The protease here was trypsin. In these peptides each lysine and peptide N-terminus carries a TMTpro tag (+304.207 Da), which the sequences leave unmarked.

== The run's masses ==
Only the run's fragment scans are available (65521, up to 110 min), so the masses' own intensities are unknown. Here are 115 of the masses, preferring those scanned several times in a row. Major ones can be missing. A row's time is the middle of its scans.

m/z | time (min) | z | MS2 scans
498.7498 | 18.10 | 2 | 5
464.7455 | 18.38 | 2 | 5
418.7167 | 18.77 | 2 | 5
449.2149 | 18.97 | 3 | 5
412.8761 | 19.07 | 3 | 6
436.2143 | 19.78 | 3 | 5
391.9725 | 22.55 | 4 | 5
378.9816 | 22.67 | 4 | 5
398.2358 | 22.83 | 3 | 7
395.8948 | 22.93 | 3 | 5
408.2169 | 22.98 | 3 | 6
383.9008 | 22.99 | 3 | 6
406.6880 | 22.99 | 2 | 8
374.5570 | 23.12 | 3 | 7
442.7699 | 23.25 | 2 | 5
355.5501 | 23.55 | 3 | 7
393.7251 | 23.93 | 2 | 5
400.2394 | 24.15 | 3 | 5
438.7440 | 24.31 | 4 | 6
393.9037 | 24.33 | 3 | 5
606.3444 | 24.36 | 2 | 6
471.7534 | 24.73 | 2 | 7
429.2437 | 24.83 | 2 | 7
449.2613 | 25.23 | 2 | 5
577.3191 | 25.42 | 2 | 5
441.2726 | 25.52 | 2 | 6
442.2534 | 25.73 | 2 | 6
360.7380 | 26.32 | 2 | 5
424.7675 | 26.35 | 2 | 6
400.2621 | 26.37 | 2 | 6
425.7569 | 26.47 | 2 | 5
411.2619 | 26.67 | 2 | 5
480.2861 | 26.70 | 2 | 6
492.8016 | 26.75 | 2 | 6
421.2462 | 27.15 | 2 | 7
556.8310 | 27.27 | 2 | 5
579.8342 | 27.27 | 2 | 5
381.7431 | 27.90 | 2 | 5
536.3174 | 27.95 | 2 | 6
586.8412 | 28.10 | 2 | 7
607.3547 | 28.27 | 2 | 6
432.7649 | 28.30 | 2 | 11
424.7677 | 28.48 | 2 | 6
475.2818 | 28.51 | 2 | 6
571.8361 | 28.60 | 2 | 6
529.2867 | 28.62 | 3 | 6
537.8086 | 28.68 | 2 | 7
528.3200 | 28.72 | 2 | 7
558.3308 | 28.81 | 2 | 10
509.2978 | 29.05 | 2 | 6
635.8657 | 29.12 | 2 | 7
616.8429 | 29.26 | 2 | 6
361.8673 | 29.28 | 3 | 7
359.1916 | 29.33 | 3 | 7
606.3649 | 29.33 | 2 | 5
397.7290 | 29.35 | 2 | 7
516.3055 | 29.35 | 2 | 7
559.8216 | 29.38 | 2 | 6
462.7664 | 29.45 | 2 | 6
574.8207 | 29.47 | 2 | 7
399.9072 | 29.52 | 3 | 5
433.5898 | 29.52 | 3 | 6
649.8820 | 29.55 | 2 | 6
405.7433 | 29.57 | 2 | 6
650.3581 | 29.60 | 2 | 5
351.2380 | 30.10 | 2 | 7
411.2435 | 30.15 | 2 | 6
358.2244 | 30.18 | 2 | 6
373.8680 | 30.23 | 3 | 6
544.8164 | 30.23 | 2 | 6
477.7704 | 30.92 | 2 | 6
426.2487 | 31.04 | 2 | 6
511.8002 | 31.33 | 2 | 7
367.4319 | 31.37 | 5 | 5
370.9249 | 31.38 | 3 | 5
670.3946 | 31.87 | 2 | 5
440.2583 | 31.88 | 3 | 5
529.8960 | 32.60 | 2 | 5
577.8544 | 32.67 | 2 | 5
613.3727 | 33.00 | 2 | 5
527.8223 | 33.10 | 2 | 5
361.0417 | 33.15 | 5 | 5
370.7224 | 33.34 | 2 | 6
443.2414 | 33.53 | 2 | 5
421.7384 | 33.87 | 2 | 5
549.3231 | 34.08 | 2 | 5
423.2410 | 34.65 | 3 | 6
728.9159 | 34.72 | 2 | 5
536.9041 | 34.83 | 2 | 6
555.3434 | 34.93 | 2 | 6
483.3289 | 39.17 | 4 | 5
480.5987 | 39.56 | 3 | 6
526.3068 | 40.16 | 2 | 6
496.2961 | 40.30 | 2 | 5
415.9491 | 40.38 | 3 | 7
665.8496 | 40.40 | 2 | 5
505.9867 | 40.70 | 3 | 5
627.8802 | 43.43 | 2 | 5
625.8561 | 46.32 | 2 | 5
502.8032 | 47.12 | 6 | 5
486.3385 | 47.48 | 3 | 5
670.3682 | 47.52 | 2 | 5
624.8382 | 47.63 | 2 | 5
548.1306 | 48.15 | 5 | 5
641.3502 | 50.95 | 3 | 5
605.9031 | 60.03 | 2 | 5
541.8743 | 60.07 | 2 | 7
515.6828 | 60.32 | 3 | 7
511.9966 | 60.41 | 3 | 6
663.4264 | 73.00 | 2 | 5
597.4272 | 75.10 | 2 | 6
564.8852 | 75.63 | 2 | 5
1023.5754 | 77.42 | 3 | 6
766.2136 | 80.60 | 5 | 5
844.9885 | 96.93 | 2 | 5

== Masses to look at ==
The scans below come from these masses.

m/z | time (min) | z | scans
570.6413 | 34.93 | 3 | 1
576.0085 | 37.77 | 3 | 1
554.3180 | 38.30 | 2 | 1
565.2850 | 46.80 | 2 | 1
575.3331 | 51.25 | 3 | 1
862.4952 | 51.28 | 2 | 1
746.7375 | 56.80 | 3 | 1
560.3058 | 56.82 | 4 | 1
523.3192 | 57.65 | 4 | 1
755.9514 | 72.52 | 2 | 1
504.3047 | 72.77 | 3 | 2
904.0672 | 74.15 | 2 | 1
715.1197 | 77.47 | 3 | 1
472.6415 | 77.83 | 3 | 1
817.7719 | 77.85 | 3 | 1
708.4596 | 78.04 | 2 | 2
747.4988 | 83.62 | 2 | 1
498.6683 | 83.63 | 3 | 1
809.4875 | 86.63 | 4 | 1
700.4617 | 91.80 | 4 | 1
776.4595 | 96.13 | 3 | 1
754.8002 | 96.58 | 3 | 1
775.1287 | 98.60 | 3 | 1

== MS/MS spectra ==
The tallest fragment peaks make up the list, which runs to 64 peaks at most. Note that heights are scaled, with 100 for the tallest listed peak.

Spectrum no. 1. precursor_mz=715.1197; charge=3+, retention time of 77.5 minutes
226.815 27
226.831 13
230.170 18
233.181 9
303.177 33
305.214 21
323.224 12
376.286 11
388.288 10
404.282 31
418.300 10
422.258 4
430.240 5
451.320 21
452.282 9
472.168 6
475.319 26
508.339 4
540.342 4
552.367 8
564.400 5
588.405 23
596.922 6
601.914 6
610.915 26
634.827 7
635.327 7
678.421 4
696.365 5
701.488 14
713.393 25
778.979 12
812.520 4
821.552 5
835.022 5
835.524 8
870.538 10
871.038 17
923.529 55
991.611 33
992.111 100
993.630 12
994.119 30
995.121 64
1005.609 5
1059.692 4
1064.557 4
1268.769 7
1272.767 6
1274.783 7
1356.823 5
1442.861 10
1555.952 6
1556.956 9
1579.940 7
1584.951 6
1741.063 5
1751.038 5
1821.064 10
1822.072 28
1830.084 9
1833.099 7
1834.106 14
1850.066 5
Putative IDs:
1) VAILSKPLPLAEQR (prob. 99%)
Peak annotations:
- 923.529: y8
- 303.177: y2
- 404.282: b1
- 610.915: b6++
- 475.319: b2
- 713.393: y6
- 588.405: b3
- 305.214: intact tag
- 871.038: y13++ isotope
- 701.488: b4
- 376.286: a1
- 1442.861: y10
- 870.538: y13++
- 1556.956: y11 isotope
- 835.524: y12++ isotope
- 1555.952: y11
- 601.914: b6-H2O++
- 835.022: y12++
- 696.365: y6-NH3
- 678.421: y9++

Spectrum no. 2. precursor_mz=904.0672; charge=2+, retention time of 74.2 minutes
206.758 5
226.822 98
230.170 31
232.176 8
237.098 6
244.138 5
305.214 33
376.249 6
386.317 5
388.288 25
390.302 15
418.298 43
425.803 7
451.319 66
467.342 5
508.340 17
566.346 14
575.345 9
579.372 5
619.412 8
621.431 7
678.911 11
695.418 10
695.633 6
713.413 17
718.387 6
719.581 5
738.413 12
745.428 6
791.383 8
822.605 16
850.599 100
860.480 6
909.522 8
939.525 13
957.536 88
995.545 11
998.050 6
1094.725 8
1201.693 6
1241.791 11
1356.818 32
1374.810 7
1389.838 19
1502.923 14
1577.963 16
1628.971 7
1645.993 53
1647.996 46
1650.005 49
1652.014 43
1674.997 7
Putative IDs:
1) LKPFFDK (prob. 99%)
Peak annotations:
- 850.599: b2
- 957.536: y5
- 451.319: y1
- 418.298: b1
- 305.214: intact tag
- 1356.818: b6
- 1389.838: y6
- 713.413: y3
- 822.605: a2
- 390.302: a1
- 566.346: y2
- 939.525: y5-H2O
- 678.911: b6++
- 1241.791: b5
- 695.418: y6++
- 1094.725: b4
- 860.480: y4

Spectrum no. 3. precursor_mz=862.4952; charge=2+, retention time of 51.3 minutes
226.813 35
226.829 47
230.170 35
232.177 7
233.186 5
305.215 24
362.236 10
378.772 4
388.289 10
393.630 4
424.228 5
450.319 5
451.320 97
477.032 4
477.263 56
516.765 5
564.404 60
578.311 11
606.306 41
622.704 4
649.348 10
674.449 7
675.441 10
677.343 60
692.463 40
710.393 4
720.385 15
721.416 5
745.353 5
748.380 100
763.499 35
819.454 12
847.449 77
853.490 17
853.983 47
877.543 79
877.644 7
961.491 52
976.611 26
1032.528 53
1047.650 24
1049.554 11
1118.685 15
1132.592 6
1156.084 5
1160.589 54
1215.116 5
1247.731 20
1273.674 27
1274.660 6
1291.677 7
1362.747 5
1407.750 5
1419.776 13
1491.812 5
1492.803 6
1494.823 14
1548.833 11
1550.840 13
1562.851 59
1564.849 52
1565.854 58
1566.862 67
Putative IDs:
1) GDEAAVNAQLK (prob. 99%)
Peak annotations:
- 748.380: b5
- 451.320: y1
- 877.543: y5
- 847.449: b6
- 564.404: y2
- 677.343: b4
- 477.263: b2
- 1160.589: b9
- 1032.528: b8
- 961.491: b7
- 853.983: precursor-NH3++
- 606.306: b3
- 692.463: y3
- 763.499: y4
- 1273.674: b10
- 976.611: y6
- 305.215: intact tag
- 1047.650: y7
- 1247.731: y9
- 853.490: precursor-H2O++
- 720.385: a5
- 1118.685: y8
- 819.454: a6
- 578.311: a3
- 649.348: a4
- 675.441: y3-NH3
- 362.236: b1
- 674.449: y3-H2O
- 1132.592: a9
- 1362.747: y10

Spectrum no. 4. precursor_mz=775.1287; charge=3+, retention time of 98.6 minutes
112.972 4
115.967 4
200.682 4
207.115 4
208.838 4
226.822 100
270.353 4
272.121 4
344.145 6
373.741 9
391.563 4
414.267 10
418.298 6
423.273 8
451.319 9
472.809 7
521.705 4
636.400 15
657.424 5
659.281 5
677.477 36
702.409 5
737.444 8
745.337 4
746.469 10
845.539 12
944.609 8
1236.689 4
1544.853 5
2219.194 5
Putative IDs:
1) ILNTVVDEITAITGQK (prob. 90%)
Peak annotations:
- 636.400: y3
- 845.539: b5
- 746.469: b4
- 451.319: y1
- 944.609: b6
- 737.444: y4
- 344.145: internal VDE
- 418.298: b1

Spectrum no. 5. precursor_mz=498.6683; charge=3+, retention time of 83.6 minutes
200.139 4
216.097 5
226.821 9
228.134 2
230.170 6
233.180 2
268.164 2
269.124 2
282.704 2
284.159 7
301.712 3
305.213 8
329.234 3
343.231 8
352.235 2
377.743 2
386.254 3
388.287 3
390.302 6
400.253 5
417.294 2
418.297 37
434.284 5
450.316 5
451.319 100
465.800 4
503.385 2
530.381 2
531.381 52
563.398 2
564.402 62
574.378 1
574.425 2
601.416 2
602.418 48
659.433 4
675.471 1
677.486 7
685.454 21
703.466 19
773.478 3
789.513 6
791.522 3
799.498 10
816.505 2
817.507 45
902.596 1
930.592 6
Putative IDs:
1) LLATNLLK (prob. 99%)
Peak annotations:
- 451.319: y1
- 564.402: y2
- 531.381: b2
- 602.418: b3
- 817.507: b5
- 418.297: b1
- 685.454: b4-H2O
- 703.466: b4
- 799.498: b5-H2O
- 305.213: intact tag
- 677.486: y3
- 390.302: a1
- 930.592: b6
- 789.513: a5
- 216.097: internal TN
- 200.139: internal NL-CO
- 791.522: y4
- 503.385: a2
- 282.704: y2++
- 574.425: a3
- 228.134: internal NL
- 675.471: a4
- 902.596: a6

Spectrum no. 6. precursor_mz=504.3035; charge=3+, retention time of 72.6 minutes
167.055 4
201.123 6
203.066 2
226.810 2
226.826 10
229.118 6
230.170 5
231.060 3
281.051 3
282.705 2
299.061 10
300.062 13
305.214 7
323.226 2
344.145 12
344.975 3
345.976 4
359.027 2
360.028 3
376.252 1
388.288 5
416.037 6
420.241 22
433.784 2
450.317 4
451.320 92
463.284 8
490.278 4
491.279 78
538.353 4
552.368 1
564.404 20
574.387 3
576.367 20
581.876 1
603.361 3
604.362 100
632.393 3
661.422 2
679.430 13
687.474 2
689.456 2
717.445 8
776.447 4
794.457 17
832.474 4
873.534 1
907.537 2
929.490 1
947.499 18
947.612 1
Putative IDs:
1) DAIIDDLK (prob. 99%)
Peak annotations:
- 604.362: b3
- 451.320: y1
- 491.279: b2
- 420.241: b1
- 564.404: y2
- 576.367: a3
- 947.499: b6
- 794.457: y4
- 679.430: y3
- 344.145: internal IDD
- 717.445: b4
- 463.284: a2
- 305.214: intact tag
- 201.123: internal ID-CO
- 229.118: internal ID
- 832.474: b5
- 776.447: y4-H2O
- 231.060: internal DD
- 282.705: y2++
- 203.066: internal DD-CO
- 661.422: y3-H2O
- 907.537: y5
- 689.456: a4
- 929.490: b6-H2O

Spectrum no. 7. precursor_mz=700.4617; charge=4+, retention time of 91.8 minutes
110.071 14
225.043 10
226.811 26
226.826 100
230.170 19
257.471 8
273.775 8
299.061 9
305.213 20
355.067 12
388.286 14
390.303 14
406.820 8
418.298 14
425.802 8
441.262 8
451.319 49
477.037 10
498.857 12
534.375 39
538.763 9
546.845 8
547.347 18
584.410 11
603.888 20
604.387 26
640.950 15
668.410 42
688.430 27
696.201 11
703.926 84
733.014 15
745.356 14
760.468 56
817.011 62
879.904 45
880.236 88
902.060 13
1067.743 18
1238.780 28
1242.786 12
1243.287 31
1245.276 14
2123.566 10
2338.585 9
Putative IDs:
1) LKENLEALLVALKK (prob. 99%)
Peak annotations:
- 703.926: b7++
- 817.011: b9++
- 760.468: b8++
- 451.319: y1
- 668.410: b6++
- 534.375: y4++
- 604.387: b5++ isotope
- 603.888: b5++
- 305.213: intact tag
- 547.347: b4++
- 1067.743: y4
- 418.298: b1
- 390.303: a1
- 902.060: b11++
- 498.857: y3++
- 696.201: precursor-NH3++++
- 425.802: b2++

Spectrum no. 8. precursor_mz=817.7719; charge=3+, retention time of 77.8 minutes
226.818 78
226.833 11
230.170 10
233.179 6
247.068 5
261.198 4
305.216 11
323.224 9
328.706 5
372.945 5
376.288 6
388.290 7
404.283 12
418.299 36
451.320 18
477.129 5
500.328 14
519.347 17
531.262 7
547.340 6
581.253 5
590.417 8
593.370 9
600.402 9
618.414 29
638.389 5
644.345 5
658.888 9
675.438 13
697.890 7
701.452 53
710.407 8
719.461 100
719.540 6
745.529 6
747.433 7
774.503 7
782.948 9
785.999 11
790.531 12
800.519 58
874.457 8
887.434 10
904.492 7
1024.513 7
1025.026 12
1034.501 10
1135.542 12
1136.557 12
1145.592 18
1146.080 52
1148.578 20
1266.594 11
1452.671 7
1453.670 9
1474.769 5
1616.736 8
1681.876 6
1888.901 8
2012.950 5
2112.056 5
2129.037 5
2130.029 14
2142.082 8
Putative IDs:
1) VKYWMTFNEINNQR (prob. 90%)
Peak annotations:
- 500.328: b3++
- 404.283: b1
- 1135.542: y9
- 1266.594: y10
- 305.216: intact tag
- 887.434: y7
- 1034.501: y8
- 1453.670: y11 isotope
- 658.888: b5++
- 782.948: b7++
- 593.370: b4++
- 904.492: b9++
- 531.262: y4
- 1024.513: y13++
- 1452.671: y11
- 376.288: a1
- 644.345: y5

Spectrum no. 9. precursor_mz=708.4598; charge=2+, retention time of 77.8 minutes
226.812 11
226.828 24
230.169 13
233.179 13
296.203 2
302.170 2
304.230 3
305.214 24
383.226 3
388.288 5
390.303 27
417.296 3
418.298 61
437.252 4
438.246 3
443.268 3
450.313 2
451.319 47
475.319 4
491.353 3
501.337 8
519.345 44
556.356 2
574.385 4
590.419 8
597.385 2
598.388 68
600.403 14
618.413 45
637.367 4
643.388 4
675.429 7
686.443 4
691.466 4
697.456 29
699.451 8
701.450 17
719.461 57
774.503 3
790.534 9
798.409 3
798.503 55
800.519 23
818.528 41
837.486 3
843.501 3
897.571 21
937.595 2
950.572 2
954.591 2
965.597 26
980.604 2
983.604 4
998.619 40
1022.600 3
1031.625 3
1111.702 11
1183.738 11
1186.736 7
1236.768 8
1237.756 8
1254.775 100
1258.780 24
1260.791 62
Putative IDs:
1) LTVTVFK (prob. 50%)
2) ITVTVFK (prob. 50%)
The sequence fits with Ile and with Leu.
Peak annotations under the best match:
- 598.388: y2
- 418.298: b1
- 719.461: b4
- 798.503: y4
- 451.319: y1
- 618.413: b3
- 519.345: b2
- 818.528: b5
- 998.619: y6
- 697.456: y3
- 390.303: a1
- 965.597: b6
- 305.214: intact tag
- 800.519: b5-H2O
- 897.571: y5
- 701.450: b4-H2O
- 600.403: b3-H2O
- 790.534: a5
- 699.451: precursor-H2O++
- 590.419: a3
- 501.337: b2-H2O
- 691.466: a4
- 491.353: a2
- 980.604: y6-H2O
- 302.170: internal TVT

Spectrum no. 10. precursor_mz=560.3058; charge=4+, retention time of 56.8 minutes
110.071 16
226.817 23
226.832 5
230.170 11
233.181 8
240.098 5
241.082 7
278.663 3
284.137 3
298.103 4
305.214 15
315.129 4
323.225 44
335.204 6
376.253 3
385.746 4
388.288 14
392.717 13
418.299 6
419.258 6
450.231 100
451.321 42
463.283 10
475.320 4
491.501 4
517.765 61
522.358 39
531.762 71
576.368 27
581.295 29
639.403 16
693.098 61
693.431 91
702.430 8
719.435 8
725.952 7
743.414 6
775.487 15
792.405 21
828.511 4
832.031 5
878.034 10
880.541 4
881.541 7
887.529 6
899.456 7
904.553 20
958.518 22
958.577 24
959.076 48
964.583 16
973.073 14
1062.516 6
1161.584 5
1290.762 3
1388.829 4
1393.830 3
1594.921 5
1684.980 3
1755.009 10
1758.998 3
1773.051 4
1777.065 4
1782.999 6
Putative IDs:
1) NHLDDYVIGQEQAK (prob. 99%)
Peak annotations:
- 450.231: b5++
- 531.762: b6++
- 451.321: y1
- 522.358: y2
- 581.295: b7++
- 110.071: Imm-H
- 305.214: intact tag
- 392.717: b4++
- 899.456: b5
- 335.204: b3++
- 1062.516: b6
- 419.258: b1
- 1161.584: b7
- 315.129: internal GQE
- 278.663: b2++

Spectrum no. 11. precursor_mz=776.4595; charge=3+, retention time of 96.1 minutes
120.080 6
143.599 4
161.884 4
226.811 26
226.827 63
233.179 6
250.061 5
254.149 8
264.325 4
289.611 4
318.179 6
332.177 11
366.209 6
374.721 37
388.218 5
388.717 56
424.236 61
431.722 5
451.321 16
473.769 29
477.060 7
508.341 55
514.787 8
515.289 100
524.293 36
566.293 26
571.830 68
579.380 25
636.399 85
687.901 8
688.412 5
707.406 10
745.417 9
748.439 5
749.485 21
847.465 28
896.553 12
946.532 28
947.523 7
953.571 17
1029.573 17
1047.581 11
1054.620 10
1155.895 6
Putative IDs:
1) M[+15.9949]NPIAVTLLTGFLGAGK (prob. 99%)
Peak annotations:
- 636.399: y4
- 508.341: y2
- 847.465: b5
- 946.532: b6
- 566.293: b2
- 579.380: y3
- 749.485: y5
- 1029.573: b7-H2O
- 953.571: y7
- 451.321: y1
- 896.553: y6
- 1047.581: b7
- 1054.620: y8
- 318.179: internal GFL
- 120.080: Imm-F

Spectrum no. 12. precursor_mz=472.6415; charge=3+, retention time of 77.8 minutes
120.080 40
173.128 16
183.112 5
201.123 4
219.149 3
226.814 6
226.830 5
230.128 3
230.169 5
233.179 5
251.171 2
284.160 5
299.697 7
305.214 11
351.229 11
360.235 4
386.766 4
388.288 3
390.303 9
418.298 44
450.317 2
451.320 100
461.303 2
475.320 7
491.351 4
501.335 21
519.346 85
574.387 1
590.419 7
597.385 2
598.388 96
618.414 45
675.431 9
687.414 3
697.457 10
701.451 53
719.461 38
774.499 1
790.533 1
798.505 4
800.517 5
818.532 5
Putative IDs:
1) LTVTVFK (prob. 50%)
2) ITVTVFK (prob. 50%)
The sequence fits with Ile and with Leu.
Peak annotations under the best match:
- 451.320: y1
- 598.388: y2
- 519.346: b2
- 701.451: b4-H2O
- 618.414: b3
- 418.298: b1
- 120.080: Imm-F
- 719.461: b4
- 501.335: b2-H2O
- 173.128: internal TV-CO
- 305.214: intact tag
- 697.457: y3
- 390.303: a1
- 590.419: a3
- 299.697: y2++
- 800.517: b5-H2O
- 818.532: b5
- 183.112: internal TV-H2O
- 201.123: internal TV
- 491.351: a2
- 798.505: y4
- 790.533: a5

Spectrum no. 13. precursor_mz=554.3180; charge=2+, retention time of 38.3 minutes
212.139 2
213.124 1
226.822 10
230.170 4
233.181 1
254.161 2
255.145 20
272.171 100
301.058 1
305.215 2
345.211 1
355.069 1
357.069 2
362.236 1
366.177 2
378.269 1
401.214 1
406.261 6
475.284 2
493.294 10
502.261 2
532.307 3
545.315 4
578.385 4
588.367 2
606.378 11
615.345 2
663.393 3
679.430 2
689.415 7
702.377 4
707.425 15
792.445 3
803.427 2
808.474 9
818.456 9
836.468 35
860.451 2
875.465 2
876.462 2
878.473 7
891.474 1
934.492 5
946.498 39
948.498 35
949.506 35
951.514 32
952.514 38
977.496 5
Putative IDs:
1) TSLTEPR (prob. 99%)
Peak annotations:
- 272.171: y2
- 836.468: b5
- 255.145: y2-NH3
- 707.425: b4
- 606.378: b3
- 493.294: b2
- 808.474: a5
- 818.456: b5-H2O
- 689.415: b4-H2O
- 406.261: b1
- 702.377: y6
- 545.315: precursor-H2O++
- 578.385: a3
- 254.161: y2-H2O
- 305.215: intact tag
- 679.430: a4
- 615.345: y5
- 502.261: y4
- 475.284: b2-H2O
- 588.367: b3-H2O
- 378.269: a1
- 401.214: y3

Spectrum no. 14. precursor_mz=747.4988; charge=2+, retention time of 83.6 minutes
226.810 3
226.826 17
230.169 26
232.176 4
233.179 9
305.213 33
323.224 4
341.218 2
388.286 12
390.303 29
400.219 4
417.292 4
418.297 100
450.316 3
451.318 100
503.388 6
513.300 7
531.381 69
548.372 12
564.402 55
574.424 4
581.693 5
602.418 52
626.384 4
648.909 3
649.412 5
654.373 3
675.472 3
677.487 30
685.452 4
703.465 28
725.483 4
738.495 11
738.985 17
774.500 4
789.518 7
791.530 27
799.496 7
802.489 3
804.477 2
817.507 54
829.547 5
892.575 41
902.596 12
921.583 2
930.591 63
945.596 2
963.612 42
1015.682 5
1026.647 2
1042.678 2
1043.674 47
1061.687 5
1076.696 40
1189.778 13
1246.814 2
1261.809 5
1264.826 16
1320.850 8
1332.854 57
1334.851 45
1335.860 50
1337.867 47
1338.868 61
The same neutral mass as scan 5, in a different charge state and at about the same time. Shared peaks include scan 5's b3, b4, b5, b6, y1, y2, y3 and y4.
Putative IDs:
1) LLATNLLK (prob. 99%)
Peak annotations:
- 418.297: b1
- 451.318: y1
- 531.381: b2
- 930.591: b6
- 564.402: y2
- 817.507: b5
- 602.418: b3
- 1043.674: b7
- 963.612: y6
- 892.575: y5
- 1076.696: y7
- 305.213: intact tag
- 677.487: y3
- 390.303: a1
- 703.465: b4
- 791.530: y4
- 738.985: precursor-NH3++
- 902.596: a6
- 738.495: precursor-H2O++
- 799.496: b5-H2O
- 789.518: a5
- 503.388: a2
- 1015.682: a7
- 774.500: y4-NH3
- 574.424: a3
- 685.452: b4-H2O
- 400.219: internal LATN
- 675.472: a4
- 1026.647: b7-NH3
- 945.596: y6-H2O
- 341.218: internal NLL

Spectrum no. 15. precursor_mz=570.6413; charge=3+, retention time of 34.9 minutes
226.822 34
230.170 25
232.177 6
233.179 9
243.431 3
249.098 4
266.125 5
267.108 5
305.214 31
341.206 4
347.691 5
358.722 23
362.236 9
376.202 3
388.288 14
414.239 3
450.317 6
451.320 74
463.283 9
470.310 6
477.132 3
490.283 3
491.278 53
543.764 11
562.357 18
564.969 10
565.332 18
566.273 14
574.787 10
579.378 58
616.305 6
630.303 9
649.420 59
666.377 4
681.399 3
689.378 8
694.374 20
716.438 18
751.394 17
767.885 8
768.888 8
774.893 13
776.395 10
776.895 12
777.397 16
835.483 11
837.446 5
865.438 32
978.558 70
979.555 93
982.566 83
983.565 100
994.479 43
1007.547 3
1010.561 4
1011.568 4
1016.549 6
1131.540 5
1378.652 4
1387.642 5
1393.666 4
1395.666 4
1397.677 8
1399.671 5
Putative IDs:
1) PYEGNEHQK (prob. 90%)
Peak annotations:
- 451.320: y1
- 579.378: y2
- 994.479: b6
- 865.438: b5
- 305.214: intact tag
- 358.722: y3++
- 694.374: b3
- 565.332: b2
- 716.438: y3
- 562.357: y2-NH3
- 751.394: b4
- 566.273: b7++
- 564.969: precursor-NH3+++
- 630.303: b8++
- 1016.549: y6
- 1131.540: b7
- 837.446: a5
- 666.377: a3
- 414.239: y4-H2O++

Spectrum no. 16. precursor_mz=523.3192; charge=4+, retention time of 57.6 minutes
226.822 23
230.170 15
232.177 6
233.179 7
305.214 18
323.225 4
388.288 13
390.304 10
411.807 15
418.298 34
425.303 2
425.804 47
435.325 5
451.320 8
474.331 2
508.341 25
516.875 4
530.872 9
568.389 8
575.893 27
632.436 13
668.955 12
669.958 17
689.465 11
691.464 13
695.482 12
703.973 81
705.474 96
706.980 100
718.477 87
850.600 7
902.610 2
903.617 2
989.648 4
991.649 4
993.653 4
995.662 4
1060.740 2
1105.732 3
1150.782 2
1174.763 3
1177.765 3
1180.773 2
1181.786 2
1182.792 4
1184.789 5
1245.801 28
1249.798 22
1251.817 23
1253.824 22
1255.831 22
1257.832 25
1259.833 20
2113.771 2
Putative IDs: none found

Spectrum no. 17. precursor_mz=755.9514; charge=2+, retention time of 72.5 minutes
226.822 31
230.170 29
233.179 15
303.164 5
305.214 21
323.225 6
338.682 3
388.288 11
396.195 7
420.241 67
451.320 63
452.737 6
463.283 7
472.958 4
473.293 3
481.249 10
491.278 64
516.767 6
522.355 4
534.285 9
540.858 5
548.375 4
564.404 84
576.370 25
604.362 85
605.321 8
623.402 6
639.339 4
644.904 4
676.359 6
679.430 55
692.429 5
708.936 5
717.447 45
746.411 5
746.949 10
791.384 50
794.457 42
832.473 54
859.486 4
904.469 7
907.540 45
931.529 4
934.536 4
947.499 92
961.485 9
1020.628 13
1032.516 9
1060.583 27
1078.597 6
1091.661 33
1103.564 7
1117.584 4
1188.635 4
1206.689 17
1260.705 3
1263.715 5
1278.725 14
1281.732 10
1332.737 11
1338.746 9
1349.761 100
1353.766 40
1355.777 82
The same neutral mass as scan 6, in a different charge state and at about the same time. Shared peaks include scan 6's b4, b5, b6, y1, y2, y3, y4 and y5.
Putative IDs:
1) DAIIDDLK (prob. 99%)
Peak annotations:
- 947.499: b6
- 604.362: b3
- 564.404: y2
- 420.241: b1
- 491.278: b2
- 451.320: y1
- 679.430: y3
- 832.473: b5
- 717.447: b4
- 907.540: y5
- 794.457: y4
- 1091.661: y7
- 1060.583: b7
- 576.370: a3
- 305.214: intact tag
- 1020.628: y6
- 746.949: precursor-H2O++
- 463.283: a2

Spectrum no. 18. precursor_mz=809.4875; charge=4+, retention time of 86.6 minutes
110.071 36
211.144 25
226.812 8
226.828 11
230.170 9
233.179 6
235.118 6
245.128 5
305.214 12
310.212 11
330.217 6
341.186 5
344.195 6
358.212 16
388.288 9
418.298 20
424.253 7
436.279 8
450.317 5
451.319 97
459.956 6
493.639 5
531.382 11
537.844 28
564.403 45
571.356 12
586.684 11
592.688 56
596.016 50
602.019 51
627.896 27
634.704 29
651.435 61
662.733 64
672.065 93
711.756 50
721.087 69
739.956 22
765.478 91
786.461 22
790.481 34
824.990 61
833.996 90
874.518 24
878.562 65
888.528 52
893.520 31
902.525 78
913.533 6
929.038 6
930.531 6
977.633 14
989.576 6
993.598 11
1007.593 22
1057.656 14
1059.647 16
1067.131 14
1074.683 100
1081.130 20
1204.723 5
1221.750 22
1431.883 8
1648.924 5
Putative IDs:
1) LLEVDKATTSHPLFPVLNSLK (prob. 99%)
Peak annotations:
- 1074.683: y7
- 451.319: y1
- 672.065: b13+++
- 765.478: y4
- 833.996: b10++
- 902.525: b11++
- 721.087: b14+++
- 878.562: y5
- 651.435: y3
- 824.990: b10-H2O++
- 602.019: b11+++
- 564.403: y2
- 110.071: Imm-H
- 790.481: b9++
- 893.520: b11-H2O++
- 537.844: y7++
- 211.144: internal PL
- 874.518: b5
- 786.461: b16+++
- 1221.750: y8
- 1007.593: b13++
- 739.956: b8++
- 1081.130: b14++
- 418.298: b1
- 358.212: internal PLF
- 1057.656: y7-NH3
- 977.633: y6
- 305.214: intact tag
- 531.382: b2
- 310.212: internal PVL
- 1431.883: y10
- 424.253: internal PVLN
- 235.118: internal HP
- 344.195: internal FPV
- 245.128: internal FP
- 1204.723: y8-NH3

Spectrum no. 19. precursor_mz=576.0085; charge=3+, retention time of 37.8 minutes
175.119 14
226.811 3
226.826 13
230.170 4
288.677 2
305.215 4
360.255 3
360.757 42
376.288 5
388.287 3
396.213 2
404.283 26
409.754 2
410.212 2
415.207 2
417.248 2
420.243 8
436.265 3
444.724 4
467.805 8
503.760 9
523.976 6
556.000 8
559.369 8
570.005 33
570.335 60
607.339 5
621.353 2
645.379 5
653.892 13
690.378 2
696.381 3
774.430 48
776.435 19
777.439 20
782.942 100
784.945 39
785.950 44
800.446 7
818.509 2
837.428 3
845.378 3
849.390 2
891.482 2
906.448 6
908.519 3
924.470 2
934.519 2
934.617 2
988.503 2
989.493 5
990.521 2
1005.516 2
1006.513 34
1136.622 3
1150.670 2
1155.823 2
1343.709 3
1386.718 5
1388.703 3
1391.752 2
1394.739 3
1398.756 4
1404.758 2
Putative IDs:
1) DRSEVDLKR (prob. 95%)
Peak annotations:
- 570.335: precursor-NH3+++
- 360.757: y3++
- 1006.513: b6
- 570.005: precursor-H2O+++
- 175.119: y1
- 653.892: y8++
- 503.760: b6++
- 467.805: y5++
- 420.243: b1
- 989.493: b6-NH3
- 645.379: y8-NH3++
- 305.215: intact tag
- 436.265: y8+++
- 891.482: b5
- 1150.670: y7
- 288.677: b2++
- 409.754: y4-NH3++
- 988.503: b6-H2O
- 818.509: y4-NH3

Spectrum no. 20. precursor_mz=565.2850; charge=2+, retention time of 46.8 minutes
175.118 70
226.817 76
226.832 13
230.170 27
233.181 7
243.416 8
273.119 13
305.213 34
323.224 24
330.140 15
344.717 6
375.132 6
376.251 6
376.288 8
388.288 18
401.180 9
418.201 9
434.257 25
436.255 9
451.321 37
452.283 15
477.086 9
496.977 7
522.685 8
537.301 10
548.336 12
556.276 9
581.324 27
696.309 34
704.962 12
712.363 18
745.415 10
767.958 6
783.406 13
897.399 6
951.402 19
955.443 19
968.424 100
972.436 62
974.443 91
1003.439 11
Putative IDs:
1) EFMAGDR (prob. 95%)
Peak annotations:
- 175.118: y1
- 305.213: intact tag
- 696.309: y6
- 581.324: b2
- 434.257: b1
- 955.443: b6
- 712.363: b3
- 330.140: y3-NH3
- 273.119: y2-NH3
- 783.406: b4
- 418.201: y4
- 556.276: precursor-H2O++
- 401.180: y4-NH3
- 375.132: internal MAGD

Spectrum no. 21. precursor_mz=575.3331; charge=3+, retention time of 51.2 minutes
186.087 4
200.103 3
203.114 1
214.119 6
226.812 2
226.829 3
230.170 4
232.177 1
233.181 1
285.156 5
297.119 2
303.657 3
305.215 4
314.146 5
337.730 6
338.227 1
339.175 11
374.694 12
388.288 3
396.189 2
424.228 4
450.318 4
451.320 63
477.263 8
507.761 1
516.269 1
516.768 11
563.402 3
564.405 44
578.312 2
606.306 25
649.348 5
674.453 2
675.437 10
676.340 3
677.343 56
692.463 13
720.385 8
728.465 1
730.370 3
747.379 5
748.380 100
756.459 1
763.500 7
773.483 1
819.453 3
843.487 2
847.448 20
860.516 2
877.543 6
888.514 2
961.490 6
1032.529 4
The same neutral mass as scan 3, at another charge and at about the same time. Shared peaks include that scan's b6, b7, b8, y1, y2, y3, y4 and y5.
Putative IDs:
1) GDEAAVNAQLK (prob. 99%)
Peak annotations:
- 748.380: b5
- 451.320: y1
- 677.343: b4
- 564.405: y2
- 606.306: b3
- 847.448: b6
- 692.463: y3
- 675.437: y3-NH3
- 477.263: b2
- 720.385: a5
- 763.500: y4
- 961.490: b7
- 877.543: y5
- 214.119: internal VN
- 285.156: internal AVN
- 649.348: a4
- 314.146: internal NAQ
- 186.087: internal NA
- 305.215: intact tag
- 1032.529: b8
- 819.453: a6
- 200.103: internal AQ
- 730.370: b5-H2O
- 860.516: y5-NH3
- 674.453: y3-H2O
- 578.312: a3

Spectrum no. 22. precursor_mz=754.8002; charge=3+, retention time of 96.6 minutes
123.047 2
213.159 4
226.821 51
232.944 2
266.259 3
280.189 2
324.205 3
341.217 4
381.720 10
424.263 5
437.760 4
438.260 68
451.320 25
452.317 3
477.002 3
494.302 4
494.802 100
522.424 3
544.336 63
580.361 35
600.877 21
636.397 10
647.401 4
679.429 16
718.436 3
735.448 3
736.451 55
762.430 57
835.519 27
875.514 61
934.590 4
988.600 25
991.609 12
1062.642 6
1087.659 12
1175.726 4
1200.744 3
Putative IDs:
1) ASLADIIVLAGVVGVEK (prob. 99%)
Peak annotations:
- 875.514: b6
- 762.430: b5
- 736.451: y4
- 580.361: y2
- 835.519: y5
- 988.600: b7
- 451.320: y1
- 679.429: y3
- 991.609: y7
- 1087.659: b8
- 1062.642: y8
- 341.217: internal VLAG
- 934.590: y6
- 647.401: b4
- 1175.726: y9
- 213.159: internal IV
- 1200.744: b9
- 718.436: y4-H2O

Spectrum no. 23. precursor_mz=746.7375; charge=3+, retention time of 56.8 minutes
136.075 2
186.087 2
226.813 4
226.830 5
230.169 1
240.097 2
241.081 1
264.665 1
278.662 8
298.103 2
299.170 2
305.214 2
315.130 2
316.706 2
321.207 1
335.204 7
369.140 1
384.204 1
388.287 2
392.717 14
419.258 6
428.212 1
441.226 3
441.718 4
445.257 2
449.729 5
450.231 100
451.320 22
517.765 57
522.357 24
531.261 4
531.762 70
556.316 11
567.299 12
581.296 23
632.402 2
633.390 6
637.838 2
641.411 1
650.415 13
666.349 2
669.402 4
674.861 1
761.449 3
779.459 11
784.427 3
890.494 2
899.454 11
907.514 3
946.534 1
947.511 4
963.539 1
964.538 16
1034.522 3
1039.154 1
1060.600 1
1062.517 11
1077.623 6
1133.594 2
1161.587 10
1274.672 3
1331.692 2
Same neutral mass as scan 10, in a different charge state and at about the same time. The peaks in common include scan 10's b5, b5++, b6, b6++, b7, b7++, y1 and y2.
Putative IDs:
1) NHLDDYVIGQEQAK (prob. 99%)
Peak annotations:
- 450.231: b5++
- 531.762: b6++
- 522.357: y2
- 581.296: b7++
- 451.320: y1
- 964.538: y6
- 392.717: b4++
- 650.415: y3
- 899.454: b5
- 1062.517: b6
- 556.316: b2
- 779.459: y4
- 1161.587: b7
- 278.662: b2++
- 335.204: b3++
- 1077.623: y7
- 633.390: y3-NH3
- 419.258: b1
- 669.402: b3
- 947.511: y6-NH3
- 441.718: b5-NH3++
- 907.514: y5
- 761.449: y4-H2O
- 784.427: b4
- 441.226: b5-H2O++
- 1034.522: a6
- 1274.672: b8
- 315.130: internal GQE
- 637.838: b8++
- 136.075: Imm-Y
- 890.494: y5-NH3
- 1133.594: a7
- 632.402: y3-H2O
- 186.087: internal GQ
- 445.257: y5-H2O++
- 305.214: intact tag
- 299.170: internal IGQ
- 1331.692: b9
- 666.349: b9++
- 1060.600: y7-NH3
- 384.204: b4-NH3++
- 946.534: y6-H2O
- 641.411: a3
- 428.212: internal IGQE

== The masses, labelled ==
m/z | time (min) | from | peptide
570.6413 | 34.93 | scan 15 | PYEGNEHQK
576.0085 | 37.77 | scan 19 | DRSEVDLKR
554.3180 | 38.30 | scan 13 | TSLTEPR
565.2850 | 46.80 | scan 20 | EFMAGDR
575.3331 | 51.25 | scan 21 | GDEAAVNAQLK
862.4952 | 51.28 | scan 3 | GDEAAVNAQLK
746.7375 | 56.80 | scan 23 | NHLDDYVIGQEQAK
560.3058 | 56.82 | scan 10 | NHLDDYVIGQEQAK
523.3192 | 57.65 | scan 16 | no label
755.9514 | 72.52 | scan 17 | DAIIDDLK
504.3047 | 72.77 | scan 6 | DAIIDDLK
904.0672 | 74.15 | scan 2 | LKPFFDK
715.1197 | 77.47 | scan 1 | VAILSKPLPLAEQR
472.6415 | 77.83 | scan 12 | LTVTVFK (I or L uncertain)
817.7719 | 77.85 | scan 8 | VKYWMTFNEINNQR
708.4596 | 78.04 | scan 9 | LTVTVFK (I or L uncertain)
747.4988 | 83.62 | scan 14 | LLATNLLK
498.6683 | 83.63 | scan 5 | LLATNLLK
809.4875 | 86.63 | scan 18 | LLEVDKATTSHPLFPVLNSLK
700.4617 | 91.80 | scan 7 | LKENLEALLVALKK
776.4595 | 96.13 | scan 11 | M[+15.9949]NPIAVTLLTGFLGAGK
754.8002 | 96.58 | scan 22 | ASLADIIVLAGVVGVEK
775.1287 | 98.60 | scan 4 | ILNTVVDEITAITGQK